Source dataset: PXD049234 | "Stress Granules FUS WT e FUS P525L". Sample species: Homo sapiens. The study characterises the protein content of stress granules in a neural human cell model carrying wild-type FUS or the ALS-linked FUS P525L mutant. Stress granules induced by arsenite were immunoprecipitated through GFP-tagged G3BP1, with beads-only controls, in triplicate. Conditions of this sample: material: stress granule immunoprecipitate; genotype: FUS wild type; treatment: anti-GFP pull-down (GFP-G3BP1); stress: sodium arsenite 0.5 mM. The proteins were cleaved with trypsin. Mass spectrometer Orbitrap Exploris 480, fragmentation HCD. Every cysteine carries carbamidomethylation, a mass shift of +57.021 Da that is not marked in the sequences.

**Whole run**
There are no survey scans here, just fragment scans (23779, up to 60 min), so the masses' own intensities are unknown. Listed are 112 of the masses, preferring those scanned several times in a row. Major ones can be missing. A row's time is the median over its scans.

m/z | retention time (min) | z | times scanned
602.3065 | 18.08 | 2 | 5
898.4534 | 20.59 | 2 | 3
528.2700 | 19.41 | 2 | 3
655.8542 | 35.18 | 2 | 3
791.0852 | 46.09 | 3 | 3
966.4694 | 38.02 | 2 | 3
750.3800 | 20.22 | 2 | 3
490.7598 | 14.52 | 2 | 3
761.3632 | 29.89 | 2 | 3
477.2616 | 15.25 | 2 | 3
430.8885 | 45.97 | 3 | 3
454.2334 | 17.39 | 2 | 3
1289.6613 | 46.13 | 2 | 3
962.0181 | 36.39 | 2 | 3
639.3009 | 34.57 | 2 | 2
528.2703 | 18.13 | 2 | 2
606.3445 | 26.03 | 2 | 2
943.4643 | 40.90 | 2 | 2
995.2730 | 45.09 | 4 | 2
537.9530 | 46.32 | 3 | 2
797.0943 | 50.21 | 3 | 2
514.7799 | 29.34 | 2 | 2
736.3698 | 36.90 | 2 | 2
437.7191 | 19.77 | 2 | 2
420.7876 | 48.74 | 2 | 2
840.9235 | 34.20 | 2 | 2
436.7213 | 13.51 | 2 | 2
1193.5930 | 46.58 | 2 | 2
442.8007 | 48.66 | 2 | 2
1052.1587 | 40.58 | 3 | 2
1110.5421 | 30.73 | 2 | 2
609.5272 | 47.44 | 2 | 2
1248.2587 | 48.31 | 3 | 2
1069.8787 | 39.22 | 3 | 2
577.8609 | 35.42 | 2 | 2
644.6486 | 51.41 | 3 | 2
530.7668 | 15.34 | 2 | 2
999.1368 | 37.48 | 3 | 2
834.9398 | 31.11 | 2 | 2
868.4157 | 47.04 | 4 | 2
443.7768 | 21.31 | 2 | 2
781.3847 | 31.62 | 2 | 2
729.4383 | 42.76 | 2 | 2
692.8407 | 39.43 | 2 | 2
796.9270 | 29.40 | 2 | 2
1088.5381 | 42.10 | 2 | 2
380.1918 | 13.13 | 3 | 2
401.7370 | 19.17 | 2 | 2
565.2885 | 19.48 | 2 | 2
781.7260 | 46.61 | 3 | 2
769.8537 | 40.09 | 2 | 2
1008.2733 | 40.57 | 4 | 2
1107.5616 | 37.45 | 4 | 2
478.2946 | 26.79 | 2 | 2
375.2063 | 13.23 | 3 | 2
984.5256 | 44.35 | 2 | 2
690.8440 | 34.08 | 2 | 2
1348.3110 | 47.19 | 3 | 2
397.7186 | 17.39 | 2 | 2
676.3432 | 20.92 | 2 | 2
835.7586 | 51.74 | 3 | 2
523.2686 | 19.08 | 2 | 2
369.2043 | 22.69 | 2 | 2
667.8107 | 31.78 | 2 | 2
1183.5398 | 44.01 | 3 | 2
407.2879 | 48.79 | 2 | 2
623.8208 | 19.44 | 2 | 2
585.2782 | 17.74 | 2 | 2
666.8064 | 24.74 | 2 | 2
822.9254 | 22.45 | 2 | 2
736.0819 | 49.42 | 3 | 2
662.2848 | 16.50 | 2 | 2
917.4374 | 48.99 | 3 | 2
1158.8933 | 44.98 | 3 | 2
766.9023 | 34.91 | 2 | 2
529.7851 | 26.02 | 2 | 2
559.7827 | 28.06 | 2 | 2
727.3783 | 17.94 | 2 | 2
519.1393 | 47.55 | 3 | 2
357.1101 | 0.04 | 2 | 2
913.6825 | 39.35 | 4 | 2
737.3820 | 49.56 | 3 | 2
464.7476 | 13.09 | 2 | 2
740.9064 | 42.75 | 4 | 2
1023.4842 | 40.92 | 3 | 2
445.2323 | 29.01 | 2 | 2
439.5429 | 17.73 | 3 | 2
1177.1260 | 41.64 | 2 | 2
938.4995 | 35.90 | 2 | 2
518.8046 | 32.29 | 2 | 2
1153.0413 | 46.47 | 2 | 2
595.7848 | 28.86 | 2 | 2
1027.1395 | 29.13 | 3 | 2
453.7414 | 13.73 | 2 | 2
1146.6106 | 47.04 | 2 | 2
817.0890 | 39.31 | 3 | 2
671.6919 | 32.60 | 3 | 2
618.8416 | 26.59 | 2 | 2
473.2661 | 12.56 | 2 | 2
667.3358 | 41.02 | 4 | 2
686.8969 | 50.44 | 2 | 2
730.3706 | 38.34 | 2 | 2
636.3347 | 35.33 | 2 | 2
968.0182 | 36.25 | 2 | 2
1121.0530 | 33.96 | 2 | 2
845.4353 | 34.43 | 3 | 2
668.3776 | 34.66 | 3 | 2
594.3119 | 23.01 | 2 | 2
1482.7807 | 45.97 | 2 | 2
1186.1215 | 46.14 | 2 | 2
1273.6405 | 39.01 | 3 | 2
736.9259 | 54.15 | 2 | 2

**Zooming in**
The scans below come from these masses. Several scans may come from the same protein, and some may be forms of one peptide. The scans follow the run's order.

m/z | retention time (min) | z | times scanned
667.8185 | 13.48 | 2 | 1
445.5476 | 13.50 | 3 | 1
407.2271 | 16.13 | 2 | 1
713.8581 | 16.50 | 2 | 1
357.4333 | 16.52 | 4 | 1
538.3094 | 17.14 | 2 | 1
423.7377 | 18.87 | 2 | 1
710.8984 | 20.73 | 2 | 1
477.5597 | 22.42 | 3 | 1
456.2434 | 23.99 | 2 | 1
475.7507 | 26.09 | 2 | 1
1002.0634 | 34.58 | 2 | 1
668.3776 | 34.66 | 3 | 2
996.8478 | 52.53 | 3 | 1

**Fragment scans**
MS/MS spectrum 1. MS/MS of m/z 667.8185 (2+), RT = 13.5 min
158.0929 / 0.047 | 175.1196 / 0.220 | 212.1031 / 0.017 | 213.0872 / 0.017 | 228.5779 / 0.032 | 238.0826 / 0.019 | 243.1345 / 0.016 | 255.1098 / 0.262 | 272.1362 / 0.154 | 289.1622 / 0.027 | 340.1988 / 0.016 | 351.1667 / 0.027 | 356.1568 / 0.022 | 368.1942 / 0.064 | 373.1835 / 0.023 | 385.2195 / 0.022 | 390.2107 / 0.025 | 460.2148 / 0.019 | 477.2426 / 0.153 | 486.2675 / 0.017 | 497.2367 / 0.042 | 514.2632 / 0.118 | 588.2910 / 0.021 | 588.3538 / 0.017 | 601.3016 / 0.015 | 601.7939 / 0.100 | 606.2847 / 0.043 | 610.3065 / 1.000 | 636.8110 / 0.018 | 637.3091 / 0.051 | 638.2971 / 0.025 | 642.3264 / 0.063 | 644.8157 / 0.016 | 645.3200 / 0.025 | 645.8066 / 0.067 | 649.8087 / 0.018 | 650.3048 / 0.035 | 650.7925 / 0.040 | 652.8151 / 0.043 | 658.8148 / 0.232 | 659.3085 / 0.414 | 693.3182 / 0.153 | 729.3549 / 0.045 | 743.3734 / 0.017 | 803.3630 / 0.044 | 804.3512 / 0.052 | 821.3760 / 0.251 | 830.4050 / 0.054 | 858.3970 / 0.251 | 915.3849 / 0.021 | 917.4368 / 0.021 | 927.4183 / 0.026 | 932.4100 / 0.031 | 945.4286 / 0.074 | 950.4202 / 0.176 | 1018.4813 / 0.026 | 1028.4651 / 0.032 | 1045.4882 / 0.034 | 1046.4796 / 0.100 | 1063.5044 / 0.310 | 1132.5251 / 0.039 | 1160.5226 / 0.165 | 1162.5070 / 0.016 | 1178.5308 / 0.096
Assignment: DRLEQSESTNR (prob. 99%)
Interpreted peaks:
| m/z | ion |
|---|---|
| 175.1196 | y1 +R |
| 289.1622 | y2 +N |
| 390.2107 | y3 +T |
| 477.2426 | y4 +S |
| 606.2847 | y5 +E |
| 693.3182 | y6 +S |
| 821.3760 | y7 +Q |
| 950.4202 | y8 +E |
| 1063.5044 | y9 +L |
| 610.3065 | y10^2 +R |
| 272.1362 | b2 +DR |
| 385.2195 | b3 +L |
| 514.2632 | b4 +E |
| 642.3264 | b5 +Q |
| 729.3549 | b6 +S |
| 858.3970 | b7 +E |
| 945.4286 | b8 +S |
| 1046.4796 | b9 +T |
| 1160.5226 | b10 +N |
| 158.0929 | y1-17 |
| 373.1835 | y3-17 |
| 460.2148 | y4-17 |
| 803.3630 | y7-18 |
| 804.3512 | y7-17 |
| 932.4100 | y8-18 |
| 1045.4882 | y9-18 |
| 601.3016 | y10-18^2 |
| 601.7939 | y10-17^2 |
| 255.1098 | b2-17 |
| 368.1942 | b3-17 |
| 497.2367 | b4-17 |
| 927.4183 | b8-18 |
| 1028.4651 | b9-18 |
| 486.2675 | a4 |
| 830.4050 | a7 |
| 917.4368 | a8 |
| 1018.4813 | a9 |
| 1132.5251 | a10 |
| 658.8148 | precursor-18^2 |
| 659.3085 | precursor-17^2 |
| 243.1345 | int. LE |

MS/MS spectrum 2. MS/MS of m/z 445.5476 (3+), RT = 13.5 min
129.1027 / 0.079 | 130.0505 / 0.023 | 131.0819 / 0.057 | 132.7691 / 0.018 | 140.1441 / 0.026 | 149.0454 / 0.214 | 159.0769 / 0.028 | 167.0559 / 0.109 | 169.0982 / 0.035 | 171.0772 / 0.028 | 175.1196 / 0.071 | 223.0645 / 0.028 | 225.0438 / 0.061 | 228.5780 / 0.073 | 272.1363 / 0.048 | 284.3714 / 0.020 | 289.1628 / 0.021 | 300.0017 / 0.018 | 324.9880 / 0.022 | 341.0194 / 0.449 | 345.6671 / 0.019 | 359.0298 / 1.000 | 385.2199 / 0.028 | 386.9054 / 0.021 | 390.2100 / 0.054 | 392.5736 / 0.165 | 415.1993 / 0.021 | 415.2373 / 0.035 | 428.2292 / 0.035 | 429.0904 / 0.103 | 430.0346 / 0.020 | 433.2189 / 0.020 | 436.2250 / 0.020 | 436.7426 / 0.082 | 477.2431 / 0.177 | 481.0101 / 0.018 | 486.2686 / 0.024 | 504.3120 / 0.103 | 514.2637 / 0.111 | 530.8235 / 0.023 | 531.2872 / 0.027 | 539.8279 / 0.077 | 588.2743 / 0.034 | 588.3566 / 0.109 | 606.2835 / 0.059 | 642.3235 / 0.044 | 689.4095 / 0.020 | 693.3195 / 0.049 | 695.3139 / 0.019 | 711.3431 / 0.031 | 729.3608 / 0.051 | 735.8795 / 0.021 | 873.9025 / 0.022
The same neutral mass as scan 1, at another charge and at about the same time. Recurring here: that scan's b5, b6, y1, y2, y3, y4, y5 and y6.
Assignment: DRLEQSESTNR (prob. 99%)
Interpreted peaks:
| m/z | ion |
|---|---|
| 175.1196 | y1 +R |
| 289.1628 | y2 +N |
| 390.2100 | y3 +T |
| 477.2431 | y4 +S |
| 606.2835 | y5 +E |
| 693.3195 | y6 +S |
| 272.1363 | b2 +DR |
| 385.2199 | b3 +L |
| 514.2637 | b4 +E |
| 642.3235 | b5 +Q |
| 729.3608 | b6 +S |
| 588.2743 | y5-18 |
| 711.3431 | b6-18 |
| 486.2686 | a4 |

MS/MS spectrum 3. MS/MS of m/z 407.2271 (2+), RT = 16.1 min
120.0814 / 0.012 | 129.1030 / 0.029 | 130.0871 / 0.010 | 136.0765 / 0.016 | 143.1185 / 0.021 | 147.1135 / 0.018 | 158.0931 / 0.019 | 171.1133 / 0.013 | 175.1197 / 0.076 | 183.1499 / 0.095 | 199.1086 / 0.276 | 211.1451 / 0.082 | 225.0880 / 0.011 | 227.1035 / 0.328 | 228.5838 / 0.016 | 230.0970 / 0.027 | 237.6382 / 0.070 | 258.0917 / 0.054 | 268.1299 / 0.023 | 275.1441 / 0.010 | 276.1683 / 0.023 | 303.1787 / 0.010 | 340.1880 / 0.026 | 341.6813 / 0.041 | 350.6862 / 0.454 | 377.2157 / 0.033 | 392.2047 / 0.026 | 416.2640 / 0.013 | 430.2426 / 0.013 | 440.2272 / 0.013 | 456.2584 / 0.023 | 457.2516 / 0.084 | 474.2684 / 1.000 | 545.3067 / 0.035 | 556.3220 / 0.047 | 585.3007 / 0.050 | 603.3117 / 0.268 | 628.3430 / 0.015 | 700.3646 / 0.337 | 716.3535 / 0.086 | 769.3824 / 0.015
Assignment: LPEPTTR (prob. 99%)
Interpreted peaks:
| m/z | ion |
|---|---|
| 175.1197 | y1 +R |
| 276.1683 | y2 +T |
| 377.2157 | y3 +T |
| 474.2684 | y4 +P |
| 237.6382 | y4^2 |
| 603.3117 | y5 +E |
| 700.3646 | y6 +P |
| 350.6862 | y6^2 |
| 211.1451 | b2 +LP |
| 340.1880 | b3 +E |
| 158.0931 | y1-17 |
| 456.2584 | y4-18 |
| 585.3007 | y5-18 |
| 341.6813 | y6-18^2 |
| 183.1499 | a2 |
| 171.1133 | int. PT-28 |
| 199.1086 | int. PT |
| 227.1035 | int. PE |

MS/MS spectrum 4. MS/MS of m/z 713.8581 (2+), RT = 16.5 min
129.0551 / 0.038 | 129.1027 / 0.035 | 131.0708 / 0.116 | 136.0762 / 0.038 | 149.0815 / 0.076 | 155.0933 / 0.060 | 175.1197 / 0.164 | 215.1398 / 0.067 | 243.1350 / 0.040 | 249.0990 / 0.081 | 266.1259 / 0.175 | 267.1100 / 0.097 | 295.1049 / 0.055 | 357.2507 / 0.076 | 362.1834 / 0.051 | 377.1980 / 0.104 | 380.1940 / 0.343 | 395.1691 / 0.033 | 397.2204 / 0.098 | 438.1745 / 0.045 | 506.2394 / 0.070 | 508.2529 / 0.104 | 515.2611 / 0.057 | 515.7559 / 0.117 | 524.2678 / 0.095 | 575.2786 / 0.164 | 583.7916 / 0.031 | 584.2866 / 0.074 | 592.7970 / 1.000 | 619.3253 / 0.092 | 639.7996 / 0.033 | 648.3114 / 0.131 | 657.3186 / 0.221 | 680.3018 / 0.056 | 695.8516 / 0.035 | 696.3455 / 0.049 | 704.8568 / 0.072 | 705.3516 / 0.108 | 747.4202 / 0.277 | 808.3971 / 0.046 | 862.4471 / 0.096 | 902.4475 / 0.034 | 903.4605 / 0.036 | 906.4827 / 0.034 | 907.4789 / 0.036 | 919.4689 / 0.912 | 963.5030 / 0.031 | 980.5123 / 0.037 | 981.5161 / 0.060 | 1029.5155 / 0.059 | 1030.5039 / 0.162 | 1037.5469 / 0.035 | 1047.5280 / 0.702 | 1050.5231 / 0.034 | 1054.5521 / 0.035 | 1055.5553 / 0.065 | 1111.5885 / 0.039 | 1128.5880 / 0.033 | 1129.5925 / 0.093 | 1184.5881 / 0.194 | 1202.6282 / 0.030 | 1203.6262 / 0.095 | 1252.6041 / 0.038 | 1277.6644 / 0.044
Assignment: IEHQGDKLEMAR (prob. 99%)
Interpreted peaks:
| m/z | ion |
|---|---|
| 175.1197 | y1 +R |
| 377.1980 | y3 +MA |
| 506.2394 | y4 +E |
| 619.3253 | y5 +L |
| 747.4202 | y6 +K |
| 862.4471 | y7 +D |
| 919.4689 | y8 +G |
| 1047.5280 | y9 +Q |
| 524.2678 | y9^2 |
| 1184.5881 | y10 +H |
| 592.7970 | y10^2 |
| 657.3186 | y11^2 +E |
| 243.1350 | b2 +IE |
| 380.1940 | b3 +H |
| 508.2529 | b4 +Q |
| 680.3018 | b6 +GD |
| 808.3971 | b7 +K |
| 1050.5231 | b9 +LE |
| 1252.6041 | b11 +MA |
| 902.4475 | y8-17 |
| 1029.5155 | y9-18 |
| 1030.5039 | y9-17 |
| 515.2611 | y9-18^2 |
| 515.7559 | y9-17^2 |
| 583.7916 | y10-18^2 |
| 584.2866 | y10-17^2 |
| 648.3114 | y11-18^2 |
| 362.1834 | b3-18 |
| 215.1398 | a2 |
| 704.8568 | precursor-18^2 |
| 705.3516 | precursor-17^2 |
| 249.0990 | int. EH-18 |
| 266.1259 | int. HQ |
| 267.1100 | int. EH |
| 395.1691 | int. EHQ |
| 438.1745 | int. HQGD |

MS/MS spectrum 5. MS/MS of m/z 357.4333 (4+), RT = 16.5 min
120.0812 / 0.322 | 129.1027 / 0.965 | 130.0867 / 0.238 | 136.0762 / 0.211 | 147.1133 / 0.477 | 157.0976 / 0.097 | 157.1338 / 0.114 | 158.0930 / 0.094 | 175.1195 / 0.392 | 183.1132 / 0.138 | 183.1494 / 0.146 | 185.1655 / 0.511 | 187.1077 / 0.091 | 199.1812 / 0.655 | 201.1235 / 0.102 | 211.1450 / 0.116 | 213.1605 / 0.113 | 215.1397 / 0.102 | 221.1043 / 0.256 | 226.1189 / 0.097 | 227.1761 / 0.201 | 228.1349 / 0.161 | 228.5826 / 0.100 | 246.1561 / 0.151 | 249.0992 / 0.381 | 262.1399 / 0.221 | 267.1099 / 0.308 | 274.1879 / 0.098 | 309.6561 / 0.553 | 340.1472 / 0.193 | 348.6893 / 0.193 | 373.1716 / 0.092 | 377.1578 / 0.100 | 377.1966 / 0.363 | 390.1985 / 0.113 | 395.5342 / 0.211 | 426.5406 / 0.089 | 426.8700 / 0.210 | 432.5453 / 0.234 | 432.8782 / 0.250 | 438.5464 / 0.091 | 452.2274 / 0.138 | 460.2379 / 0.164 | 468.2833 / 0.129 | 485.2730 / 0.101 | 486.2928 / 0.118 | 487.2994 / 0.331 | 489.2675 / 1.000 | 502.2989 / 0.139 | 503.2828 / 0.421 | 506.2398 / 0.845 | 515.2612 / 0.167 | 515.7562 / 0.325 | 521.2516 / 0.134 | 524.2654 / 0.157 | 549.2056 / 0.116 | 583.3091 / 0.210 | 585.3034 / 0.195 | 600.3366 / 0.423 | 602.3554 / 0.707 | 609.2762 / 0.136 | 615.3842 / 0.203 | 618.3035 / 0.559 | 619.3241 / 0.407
The same neutral mass as scan 4, in a different charge state and at about the same time. The peaks in common include that scan's y1, y3, y4, y5 and y9^2.
Assignment: IEHQGDKLEMAR (prob. 99%)
Interpreted peaks:
| m/z | ion |
|---|---|
| 175.1195 | y1 +R |
| 246.1561 | y2 +A |
| 377.1966 | y3 +M |
| 506.2398 | y4 +E |
| 619.3241 | y5 +L |
| 460.2379 | y8^2 +GDK |
| 524.2654 | y9^2 +Q |
| 395.5342 | y10^3 +H |
| 438.5464 | y11^3 +E |
| 158.0930 | y1-17 |
| 515.2612 | y9-18^2 |
| 515.7562 | y9-17^2 |
| 215.1397 | a2 |

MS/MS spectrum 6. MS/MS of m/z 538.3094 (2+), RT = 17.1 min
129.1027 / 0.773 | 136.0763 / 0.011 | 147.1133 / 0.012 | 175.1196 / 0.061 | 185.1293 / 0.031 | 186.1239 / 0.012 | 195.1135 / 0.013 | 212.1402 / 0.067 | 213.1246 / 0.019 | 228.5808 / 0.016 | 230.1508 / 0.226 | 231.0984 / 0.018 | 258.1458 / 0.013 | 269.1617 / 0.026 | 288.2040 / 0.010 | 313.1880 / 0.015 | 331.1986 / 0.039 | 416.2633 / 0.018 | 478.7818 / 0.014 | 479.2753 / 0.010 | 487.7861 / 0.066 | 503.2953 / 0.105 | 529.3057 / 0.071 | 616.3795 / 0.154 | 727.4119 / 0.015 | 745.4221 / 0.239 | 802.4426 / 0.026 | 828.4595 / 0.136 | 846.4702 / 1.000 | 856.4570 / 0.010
Assignment: TKTELSQLR (prob. 99%)
Interpreted peaks:
| m/z | ion |
|---|---|
| 175.1196 | y1 +R |
| 288.2040 | y2 +L |
| 416.2633 | y3 +Q |
| 503.2953 | y4 +S |
| 616.3795 | y5 +L |
| 745.4221 | y6 +E |
| 846.4702 | y7 +T |
| 487.7861 | y8^2 +K |
| 230.1508 | b2 +TK |
| 331.1986 | b3 +T |
| 727.4119 | y6-18 |
| 828.4595 | y7-18 |
| 478.7818 | y8-18^2 |
| 479.2753 | y8-17^2 |
| 212.1402 | b2-18 |
| 213.1246 | b2-17 |
| 313.1880 | b3-18 |
| 529.3057 | precursor-18^2 |
| 231.0984 | int. TE |

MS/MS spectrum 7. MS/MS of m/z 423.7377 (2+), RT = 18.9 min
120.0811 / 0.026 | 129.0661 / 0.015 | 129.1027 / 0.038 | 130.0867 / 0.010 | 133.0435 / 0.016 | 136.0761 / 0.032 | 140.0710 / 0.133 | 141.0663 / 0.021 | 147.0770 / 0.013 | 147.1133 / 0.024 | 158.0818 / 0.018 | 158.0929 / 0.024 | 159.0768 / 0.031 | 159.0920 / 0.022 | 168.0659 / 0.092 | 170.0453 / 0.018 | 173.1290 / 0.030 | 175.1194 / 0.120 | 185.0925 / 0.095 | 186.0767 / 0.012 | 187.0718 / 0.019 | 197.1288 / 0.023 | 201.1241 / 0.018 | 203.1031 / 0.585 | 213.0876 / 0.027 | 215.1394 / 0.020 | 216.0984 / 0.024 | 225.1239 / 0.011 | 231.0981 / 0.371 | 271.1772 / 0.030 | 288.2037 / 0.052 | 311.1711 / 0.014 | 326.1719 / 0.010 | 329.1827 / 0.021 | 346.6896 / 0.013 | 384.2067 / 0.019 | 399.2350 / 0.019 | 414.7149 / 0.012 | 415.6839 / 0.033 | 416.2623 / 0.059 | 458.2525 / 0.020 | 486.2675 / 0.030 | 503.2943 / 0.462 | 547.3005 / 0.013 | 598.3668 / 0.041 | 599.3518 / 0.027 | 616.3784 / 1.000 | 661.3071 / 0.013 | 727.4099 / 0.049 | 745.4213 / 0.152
Relative to scan 6, the neutral mass is about 229.14 Da lighter. The peaks in common include scan 6's y1, y2, y3, y4, y5 and y6.
Assignment: TELSQLR (prob. 99%)
Interpreted peaks:
| m/z | ion |
|---|---|
| 175.1194 | y1 +R |
| 288.2037 | y2 +L |
| 416.2623 | y3 +Q |
| 503.2943 | y4 +S |
| 616.3784 | y5 +L |
| 745.4213 | y6 +E |
| 231.0981 | b2 +TE |
| 158.0929 | y1-17 |
| 271.1772 | y2-17 |
| 399.2350 | y3-17 |
| 486.2675 | y4-17 |
| 598.3668 | y5-18 |
| 599.3518 | y5-17 |
| 727.4099 | y6-18 |
| 213.0876 | b2-18 |
| 326.1719 | b3-18 |
| 203.1031 | a2 |
| 173.1290 | int. LS-28 |
| 201.1241 | int. LS |
| 216.0984 | int. SQ |
| 311.1711 | int. LSQ-18 |
| 329.1827 | int. LSQ |

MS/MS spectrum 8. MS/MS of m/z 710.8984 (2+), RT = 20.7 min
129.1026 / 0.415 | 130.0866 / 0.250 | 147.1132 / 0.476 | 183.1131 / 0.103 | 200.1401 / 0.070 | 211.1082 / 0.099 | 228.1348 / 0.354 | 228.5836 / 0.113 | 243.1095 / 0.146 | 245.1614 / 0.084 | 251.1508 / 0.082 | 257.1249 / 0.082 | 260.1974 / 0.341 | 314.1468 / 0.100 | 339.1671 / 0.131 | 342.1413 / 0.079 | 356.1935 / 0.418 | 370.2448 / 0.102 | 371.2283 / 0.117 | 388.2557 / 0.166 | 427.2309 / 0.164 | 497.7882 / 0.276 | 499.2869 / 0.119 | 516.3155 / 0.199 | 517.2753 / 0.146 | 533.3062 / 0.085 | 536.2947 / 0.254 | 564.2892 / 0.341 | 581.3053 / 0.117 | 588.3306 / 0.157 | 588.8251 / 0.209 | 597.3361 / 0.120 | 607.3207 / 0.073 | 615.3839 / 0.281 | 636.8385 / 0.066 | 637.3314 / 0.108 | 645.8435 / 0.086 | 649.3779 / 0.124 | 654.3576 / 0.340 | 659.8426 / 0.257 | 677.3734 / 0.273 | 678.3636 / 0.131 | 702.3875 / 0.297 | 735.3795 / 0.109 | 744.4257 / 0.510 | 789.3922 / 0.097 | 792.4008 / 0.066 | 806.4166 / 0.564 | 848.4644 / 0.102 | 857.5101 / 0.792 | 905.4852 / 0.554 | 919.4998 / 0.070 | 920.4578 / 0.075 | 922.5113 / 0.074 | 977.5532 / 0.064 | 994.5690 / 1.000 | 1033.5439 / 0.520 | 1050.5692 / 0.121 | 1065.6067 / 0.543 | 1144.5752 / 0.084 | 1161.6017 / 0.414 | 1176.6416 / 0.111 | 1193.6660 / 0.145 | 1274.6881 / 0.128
Assignment: LNQAHLEVQQLK (prob. 99%)
Interpreted peaks:
| m/z | ion |
|---|---|
| 147.1132 | y1 +K |
| 260.1974 | y2 +L |
| 388.2557 | y3 +Q |
| 516.3155 | y4 +Q |
| 615.3839 | y5 +V |
| 744.4257 | y6 +E |
| 857.5101 | y7 +L |
| 994.5690 | y8 +H |
| 497.7882 | y8^2 |
| 1065.6067 | y9 +A |
| 533.3062 | y9^2 |
| 1193.6660 | y10 +Q |
| 597.3361 | y10^2 |
| 654.3576 | y11^2 +N |
| 228.1348 | b2 +LN |
| 356.1935 | b3 +Q |
| 427.2309 | b4 +A |
| 564.2892 | b5 +H |
| 677.3734 | b6 +L |
| 806.4166 | b7 +E |
| 905.4852 | b8 +V |
| 1033.5439 | b9 +Q |
| 517.2753 | b9^2 |
| 1161.6017 | b10 +Q |
| 581.3053 | b10^2 |
| 1274.6881 | b11 +L |
| 129.1026 | y1-18 |
| 130.0866 | y1-17 |
| 370.2448 | y3-18 |
| 371.2283 | y3-17 |
| 499.2869 | y4-17 |
| 1176.6416 | y10-17 |
| 588.3306 | y10-18^2 |
| 588.8251 | y10-17^2 |
| 645.8435 | y11-17^2 |
| 211.1082 | b2-17 |
| 339.1671 | b3-17 |
| 789.3922 | b7-17 |
| 1144.5752 | b10-17 |
| 200.1401 | a2 |
| 536.2947 | a5 |
| 649.3779 | a6 |
| 702.3875 | precursor-17^2 |
| 243.1095 | int. NQ |
| 251.1508 | int. HL |
| 257.1249 | int. QQ |
| 314.1468 | int. NQA |

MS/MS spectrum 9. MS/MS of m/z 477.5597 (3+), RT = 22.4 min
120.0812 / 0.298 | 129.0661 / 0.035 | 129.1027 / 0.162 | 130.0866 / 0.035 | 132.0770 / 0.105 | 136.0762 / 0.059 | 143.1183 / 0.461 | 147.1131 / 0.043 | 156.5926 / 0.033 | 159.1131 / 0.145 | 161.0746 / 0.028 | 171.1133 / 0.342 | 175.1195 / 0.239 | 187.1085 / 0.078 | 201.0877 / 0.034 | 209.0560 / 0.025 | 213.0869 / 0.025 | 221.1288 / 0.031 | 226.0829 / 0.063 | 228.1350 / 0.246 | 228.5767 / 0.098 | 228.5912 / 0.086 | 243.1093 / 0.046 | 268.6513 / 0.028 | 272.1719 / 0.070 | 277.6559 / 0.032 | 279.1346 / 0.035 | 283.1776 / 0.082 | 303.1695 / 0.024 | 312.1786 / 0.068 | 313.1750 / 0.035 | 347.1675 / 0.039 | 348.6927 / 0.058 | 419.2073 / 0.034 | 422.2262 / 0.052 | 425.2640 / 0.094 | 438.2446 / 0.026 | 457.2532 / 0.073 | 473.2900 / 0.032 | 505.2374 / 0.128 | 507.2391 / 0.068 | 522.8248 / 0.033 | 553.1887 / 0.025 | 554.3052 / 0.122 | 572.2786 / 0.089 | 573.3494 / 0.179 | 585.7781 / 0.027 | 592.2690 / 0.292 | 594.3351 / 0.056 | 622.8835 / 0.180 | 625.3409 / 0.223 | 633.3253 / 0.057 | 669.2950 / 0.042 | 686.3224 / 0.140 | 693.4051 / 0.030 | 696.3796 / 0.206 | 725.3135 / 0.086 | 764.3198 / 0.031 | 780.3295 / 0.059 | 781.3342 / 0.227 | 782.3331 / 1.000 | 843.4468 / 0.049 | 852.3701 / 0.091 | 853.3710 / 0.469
Assignment: NQEDTFAAELHR (prob. 99%)
Interpreted peaks:
| m/z | ion |
|---|---|
| 175.1195 | y1 +R |
| 312.1786 | y2 +H |
| 156.5926 | y2^2 |
| 425.2640 | y3 +L |
| 554.3052 | y4 +E |
| 277.6559 | y4^2 |
| 625.3409 | y5 +A |
| 313.1750 | y5^2 |
| 696.3796 | y6 +A |
| 348.6927 | y6^2 |
| 843.4468 | y7 +F |
| 422.2262 | y7^2 |
| 243.1093 | b2 +NQ |
| 268.6513 | y4-18^2 |
| 585.7781 | y10-18^2 |
| 226.0829 | b2-17 |
| 120.0812 | imm(F) |

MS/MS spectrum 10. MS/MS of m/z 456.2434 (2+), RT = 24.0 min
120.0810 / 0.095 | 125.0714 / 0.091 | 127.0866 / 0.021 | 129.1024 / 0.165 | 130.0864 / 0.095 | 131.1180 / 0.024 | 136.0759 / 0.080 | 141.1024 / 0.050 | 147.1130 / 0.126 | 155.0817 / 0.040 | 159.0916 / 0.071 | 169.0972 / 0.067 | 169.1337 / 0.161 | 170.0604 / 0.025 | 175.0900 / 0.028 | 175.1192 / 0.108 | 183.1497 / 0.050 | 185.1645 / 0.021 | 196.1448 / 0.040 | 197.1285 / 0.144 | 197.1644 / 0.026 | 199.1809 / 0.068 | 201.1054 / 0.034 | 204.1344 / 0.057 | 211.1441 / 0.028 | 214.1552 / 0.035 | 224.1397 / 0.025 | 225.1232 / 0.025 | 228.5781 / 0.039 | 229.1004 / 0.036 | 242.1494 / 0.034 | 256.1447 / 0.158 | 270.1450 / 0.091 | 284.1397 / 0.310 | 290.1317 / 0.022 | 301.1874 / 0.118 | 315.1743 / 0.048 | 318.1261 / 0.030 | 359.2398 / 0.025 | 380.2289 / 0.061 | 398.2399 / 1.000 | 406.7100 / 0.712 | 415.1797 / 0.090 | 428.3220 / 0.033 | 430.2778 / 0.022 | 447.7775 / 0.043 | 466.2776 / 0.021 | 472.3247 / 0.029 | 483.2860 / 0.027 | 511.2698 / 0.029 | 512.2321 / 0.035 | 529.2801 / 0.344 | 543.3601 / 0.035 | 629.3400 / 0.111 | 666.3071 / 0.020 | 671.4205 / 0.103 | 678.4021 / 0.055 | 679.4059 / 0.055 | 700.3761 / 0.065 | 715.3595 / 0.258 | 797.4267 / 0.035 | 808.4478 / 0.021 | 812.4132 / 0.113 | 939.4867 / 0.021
Assignment: VPWMPPGK (prob. 99%)
Interpreted peaks:
| m/z | ion |
|---|---|
| 147.1130 | y1 +K |
| 204.1344 | y2 +G |
| 301.1874 | y3 +P |
| 398.2399 | y4 +P |
| 529.2801 | y5 +M |
| 715.3595 | y6 +W |
| 812.4132 | y7 +P |
| 406.7100 | y7^2 |
| 197.1285 | b2 +VP |
| 129.1024 | y1-18 |
| 130.0864 | y1-17 |
| 380.2289 | y4-18 |
| 169.1337 | a2 |
| 127.0866 | int. PG-28 |
| 155.0817 | int. PG |
| 201.1054 | int. MP-28 |
| 229.1004 | int. MP |
| 256.1447 | int. PW-28 |
| 284.1397 | int. PW |
| 290.1317 | int. WM-28 |
| 318.1261 | int. WM |
| 415.1797 | int. PWM |
| 512.2321 | int. PWMP |
| 666.3071 | int. PWMPPG |
| 159.0916 | imm(W) |

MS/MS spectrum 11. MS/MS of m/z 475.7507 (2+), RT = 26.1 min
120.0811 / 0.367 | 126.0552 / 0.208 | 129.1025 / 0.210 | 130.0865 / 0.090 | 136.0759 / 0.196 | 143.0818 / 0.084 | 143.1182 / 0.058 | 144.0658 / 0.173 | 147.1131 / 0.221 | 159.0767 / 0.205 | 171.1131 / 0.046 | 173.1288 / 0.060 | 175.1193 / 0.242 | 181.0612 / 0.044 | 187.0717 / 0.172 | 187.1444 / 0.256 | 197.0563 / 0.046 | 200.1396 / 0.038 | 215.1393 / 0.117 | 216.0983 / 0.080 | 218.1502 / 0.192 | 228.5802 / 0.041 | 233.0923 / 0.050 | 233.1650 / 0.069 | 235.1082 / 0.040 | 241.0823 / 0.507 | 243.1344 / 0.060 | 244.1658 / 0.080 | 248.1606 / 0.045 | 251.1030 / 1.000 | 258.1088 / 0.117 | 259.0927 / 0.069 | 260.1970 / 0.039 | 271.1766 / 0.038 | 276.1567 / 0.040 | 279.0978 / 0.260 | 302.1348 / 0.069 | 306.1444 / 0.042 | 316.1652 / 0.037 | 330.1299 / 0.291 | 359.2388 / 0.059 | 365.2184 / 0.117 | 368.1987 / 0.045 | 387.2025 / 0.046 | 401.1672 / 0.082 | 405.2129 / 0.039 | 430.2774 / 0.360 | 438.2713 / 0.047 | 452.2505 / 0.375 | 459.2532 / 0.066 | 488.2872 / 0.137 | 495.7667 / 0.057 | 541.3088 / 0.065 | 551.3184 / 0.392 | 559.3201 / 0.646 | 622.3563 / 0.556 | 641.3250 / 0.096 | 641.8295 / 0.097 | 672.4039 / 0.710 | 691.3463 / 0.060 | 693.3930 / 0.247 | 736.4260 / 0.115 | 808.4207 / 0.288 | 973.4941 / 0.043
Assignment: DYLEAAIR (prob. 99%)
Interpreted peaks:
| m/z | ion |
|---|---|
| 175.1193 | y1 +R |
| 359.2388 | y3 +AI |
| 430.2774 | y4 +A |
| 559.3201 | y5 +E |
| 672.4039 | y6 +L |
| 279.0978 | b2 +DY |
| 271.1766 | y2-17 |
| 541.3088 | y5-18 |
| 251.1030 | a2 |
| 136.0759 | imm(Y) |

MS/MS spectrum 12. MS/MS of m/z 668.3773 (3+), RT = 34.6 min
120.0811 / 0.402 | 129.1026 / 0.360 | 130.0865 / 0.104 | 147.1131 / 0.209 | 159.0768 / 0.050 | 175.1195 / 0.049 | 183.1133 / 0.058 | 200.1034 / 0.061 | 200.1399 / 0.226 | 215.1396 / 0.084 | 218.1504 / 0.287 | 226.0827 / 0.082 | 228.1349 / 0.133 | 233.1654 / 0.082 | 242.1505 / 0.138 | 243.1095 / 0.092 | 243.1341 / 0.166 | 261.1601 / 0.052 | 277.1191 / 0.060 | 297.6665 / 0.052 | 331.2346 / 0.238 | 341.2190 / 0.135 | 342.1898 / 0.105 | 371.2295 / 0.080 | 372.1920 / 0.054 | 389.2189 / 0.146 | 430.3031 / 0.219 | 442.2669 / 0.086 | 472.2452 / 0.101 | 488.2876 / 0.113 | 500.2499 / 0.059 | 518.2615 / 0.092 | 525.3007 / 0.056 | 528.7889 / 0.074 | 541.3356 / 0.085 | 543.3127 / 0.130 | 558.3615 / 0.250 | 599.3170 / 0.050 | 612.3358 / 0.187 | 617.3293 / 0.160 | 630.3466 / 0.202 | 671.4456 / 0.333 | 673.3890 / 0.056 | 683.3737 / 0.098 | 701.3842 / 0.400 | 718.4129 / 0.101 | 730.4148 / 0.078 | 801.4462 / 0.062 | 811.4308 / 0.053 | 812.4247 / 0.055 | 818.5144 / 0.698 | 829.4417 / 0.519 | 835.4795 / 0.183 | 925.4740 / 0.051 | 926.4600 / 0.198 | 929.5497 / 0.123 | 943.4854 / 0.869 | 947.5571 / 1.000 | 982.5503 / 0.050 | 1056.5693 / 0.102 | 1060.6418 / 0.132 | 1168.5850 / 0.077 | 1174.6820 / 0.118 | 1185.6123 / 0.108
Assignment: KLEATSAQNIEFLQVIAK (prob. 99%)
Interpreted peaks:
| m/z | ion |
|---|---|
| 147.1131 | y1 +K |
| 218.1504 | y2 +A |
| 331.2346 | y3 +I |
| 430.3031 | y4 +V |
| 558.3615 | y5 +Q |
| 671.4456 | y6 +L |
| 818.5144 | y7 +F |
| 947.5571 | y8 +E |
| 1060.6418 | y9 +I |
| 1174.6820 | y10 +N |
| 371.2295 | b3 +KLE |
| 442.2669 | b4 +A |
| 543.3127 | b5 +T |
| 630.3466 | b6 +S |
| 701.3842 | b7 +A |
| 829.4417 | b8 +Q |
| 943.4854 | b9 +N |
| 472.2452 | b9^2 |
| 1056.5693 | b10 +I |
| 528.7889 | b10^2 |
| 1185.6123 | b11 +E |
| 129.1026 | y1-18 |
| 130.0865 | y1-17 |
| 200.1399 | y2-18 |
| 541.3356 | y5-17 |
| 929.5497 | y8-18 |
| 525.3007 | b5-18 |
| 612.3358 | b6-18 |
| 683.3737 | b7-18 |
| 342.1898 | b7-18^2 |
| 811.4308 | b8-18 |
| 925.4740 | b9-18 |
| 926.4600 | b9-17 |
| 1168.5850 | b11-17 |
| 673.3890 | a7 |
| 801.4462 | a8 |
| 159.0768 | int. SA |
| 200.1034 | int. AQ |
| 215.1396 | int. LE-28 |
| 228.1349 | int. NI |
| 233.1654 | int. FL-28 |
| 242.1505 | int. LQ |
| 243.1095 | int. QN |
| 243.1341 | int. LE |
| 261.1601 | int. FL |
| 277.1191 | int. EF |
| 341.2190 | int. LQV |
| 389.2189 | int. FLQ |
| 488.2876 | int. FLQV |
| 518.2615 | int. EFLQ |
| 120.0811 | imm(F) |

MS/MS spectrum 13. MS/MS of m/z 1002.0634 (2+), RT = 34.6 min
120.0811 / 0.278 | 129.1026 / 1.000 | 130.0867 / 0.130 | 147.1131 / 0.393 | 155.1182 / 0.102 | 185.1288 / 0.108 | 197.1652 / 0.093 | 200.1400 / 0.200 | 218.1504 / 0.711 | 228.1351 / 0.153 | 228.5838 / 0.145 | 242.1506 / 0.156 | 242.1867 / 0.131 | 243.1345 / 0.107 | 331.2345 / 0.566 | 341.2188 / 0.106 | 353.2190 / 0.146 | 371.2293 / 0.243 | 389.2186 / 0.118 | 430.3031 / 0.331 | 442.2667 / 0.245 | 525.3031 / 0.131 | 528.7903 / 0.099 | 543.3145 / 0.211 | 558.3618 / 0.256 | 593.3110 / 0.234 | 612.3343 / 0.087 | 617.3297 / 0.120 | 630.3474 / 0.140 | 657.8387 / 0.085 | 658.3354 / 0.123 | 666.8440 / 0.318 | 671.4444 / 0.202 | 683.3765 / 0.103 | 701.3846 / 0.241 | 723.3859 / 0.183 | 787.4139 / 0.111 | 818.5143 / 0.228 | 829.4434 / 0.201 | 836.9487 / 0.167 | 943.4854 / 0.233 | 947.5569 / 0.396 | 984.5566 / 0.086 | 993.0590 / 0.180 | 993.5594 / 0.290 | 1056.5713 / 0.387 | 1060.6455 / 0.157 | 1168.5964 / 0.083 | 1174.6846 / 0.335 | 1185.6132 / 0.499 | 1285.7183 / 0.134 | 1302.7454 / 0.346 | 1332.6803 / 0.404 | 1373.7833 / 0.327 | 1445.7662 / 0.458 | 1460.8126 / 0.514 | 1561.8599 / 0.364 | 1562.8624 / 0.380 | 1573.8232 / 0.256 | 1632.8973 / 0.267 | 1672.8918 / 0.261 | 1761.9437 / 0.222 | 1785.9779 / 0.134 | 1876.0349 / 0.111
The same neutral mass as scan 12, at another charge and at about the same time. Shared peaks include scan 12's y3, y4, y5, y6, y7, y8, y9 and y10.
Assignment: KLEATSAQNIEFLQVIAK (prob. 99%)
Interpreted peaks:
| m/z | ion |
|---|---|
| 147.1131 | y1 +K |
| 218.1504 | y2 +A |
| 331.2345 | y3 +I |
| 430.3031 | y4 +V |
| 558.3618 | y5 +Q |
| 671.4444 | y6 +L |
| 818.5143 | y7 +F |
| 947.5569 | y8 +E |
| 1060.6455 | y9 +I |
| 1174.6846 | y10 +N |
| 1302.7454 | y11 +Q |
| 1373.7833 | y12 +A |
| 1460.8126 | y13 +S |
| 1561.8599 | y14 +T |
| 1632.8973 | y15 +A |
| 1761.9437 | y16 +E |
| 242.1867 | b2 +KL |
| 371.2293 | b3 +E |
| 442.2667 | b4 +A |
| 543.3145 | b5 +T |
| 630.3474 | b6 +S |
| 701.3846 | b7 +A |
| 829.4434 | b8 +Q |
| 943.4854 | b9 +N |
| 1056.5713 | b10 +I |
| 528.7903 | b10^2 |
| 1185.6132 | b11 +E |
| 593.3110 | b11^2 |
| 1332.6803 | b12 +F |
| 666.8440 | b12^2 |
| 1445.7662 | b13 +L |
| 723.3859 | b13^2 |
| 1573.8232 | b14 +Q |
| 787.4139 | b14^2 |
| 1672.8918 | b15 +V |
| 836.9487 | b15^2 |
| 1785.9779 | b16 +I |
| 129.1026 | y1-18 |
| 130.0867 | y1-17 |
| 200.1400 | y2-18 |
| 1285.7183 | y11-17 |
| 353.2190 | b3-18 |
| 525.3031 | b5-18 |
| 612.3343 | b6-18 |
| 683.3765 | b7-18 |
| 1168.5964 | b11-17 |
| 657.8387 | b12-18^2 |
| 658.3354 | b12-17^2 |
| 993.0590 | precursor-18^2 |
| 993.5594 | precursor-17^2 |
| 185.1288 | int. IA |
| 228.1351 | int. NI |
| 242.1506 | int. LQ |
| 243.1345 | int. LE |
| 341.2188 | int. LQV |
| 389.2186 | int. FLQ |
| 120.0811 | imm(F) |
| 1562.8624 | y14 M+1 |

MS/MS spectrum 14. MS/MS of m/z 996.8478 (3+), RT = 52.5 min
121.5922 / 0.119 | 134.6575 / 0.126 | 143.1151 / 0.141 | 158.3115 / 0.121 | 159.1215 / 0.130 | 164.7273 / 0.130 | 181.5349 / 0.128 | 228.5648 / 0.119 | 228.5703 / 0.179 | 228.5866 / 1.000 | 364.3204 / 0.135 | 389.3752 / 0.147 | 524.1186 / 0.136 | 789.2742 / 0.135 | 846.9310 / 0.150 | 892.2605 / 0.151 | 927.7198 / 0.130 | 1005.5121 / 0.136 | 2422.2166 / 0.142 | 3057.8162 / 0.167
Assignment: unassigned

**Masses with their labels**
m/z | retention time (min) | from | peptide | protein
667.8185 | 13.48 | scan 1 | DRLEQSESTNR | ODF2
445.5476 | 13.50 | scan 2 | DRLEQSESTNR | ODF2
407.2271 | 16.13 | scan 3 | LPEPTTR | RRS1
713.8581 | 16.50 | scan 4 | IEHQGDKLEMAR | ODF2
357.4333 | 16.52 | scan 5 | IEHQGDKLEMAR | ODF2
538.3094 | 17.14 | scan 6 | TKTELSQLR | ODF2
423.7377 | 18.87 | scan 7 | TELSQLR | ODF2
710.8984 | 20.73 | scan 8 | LNQAHLEVQQLK | ODF2
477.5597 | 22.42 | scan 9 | NQEDTFAAELHR | TUBGCP4
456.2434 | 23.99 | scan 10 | VPWMPPGK | ODF2
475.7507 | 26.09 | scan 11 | DYLEAAIR | DHX15
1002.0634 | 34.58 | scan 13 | KLEATSAQNIEFLQVIAK | ODF2
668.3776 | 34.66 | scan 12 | KLEATSAQNIEFLQVIAK | ODF2
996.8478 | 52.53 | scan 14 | unassigned | -

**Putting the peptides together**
- Scans 1, 2, 4, 5, 6, 7, 8, 10, 12 and 13: 7 peptides of Outer dense fiber protein 2 (ODF2, Q5BJF6). These scans cover residues 65-72, 522-533, 638-649, 672-689, 754-762 and 781-791 of its 829 residues.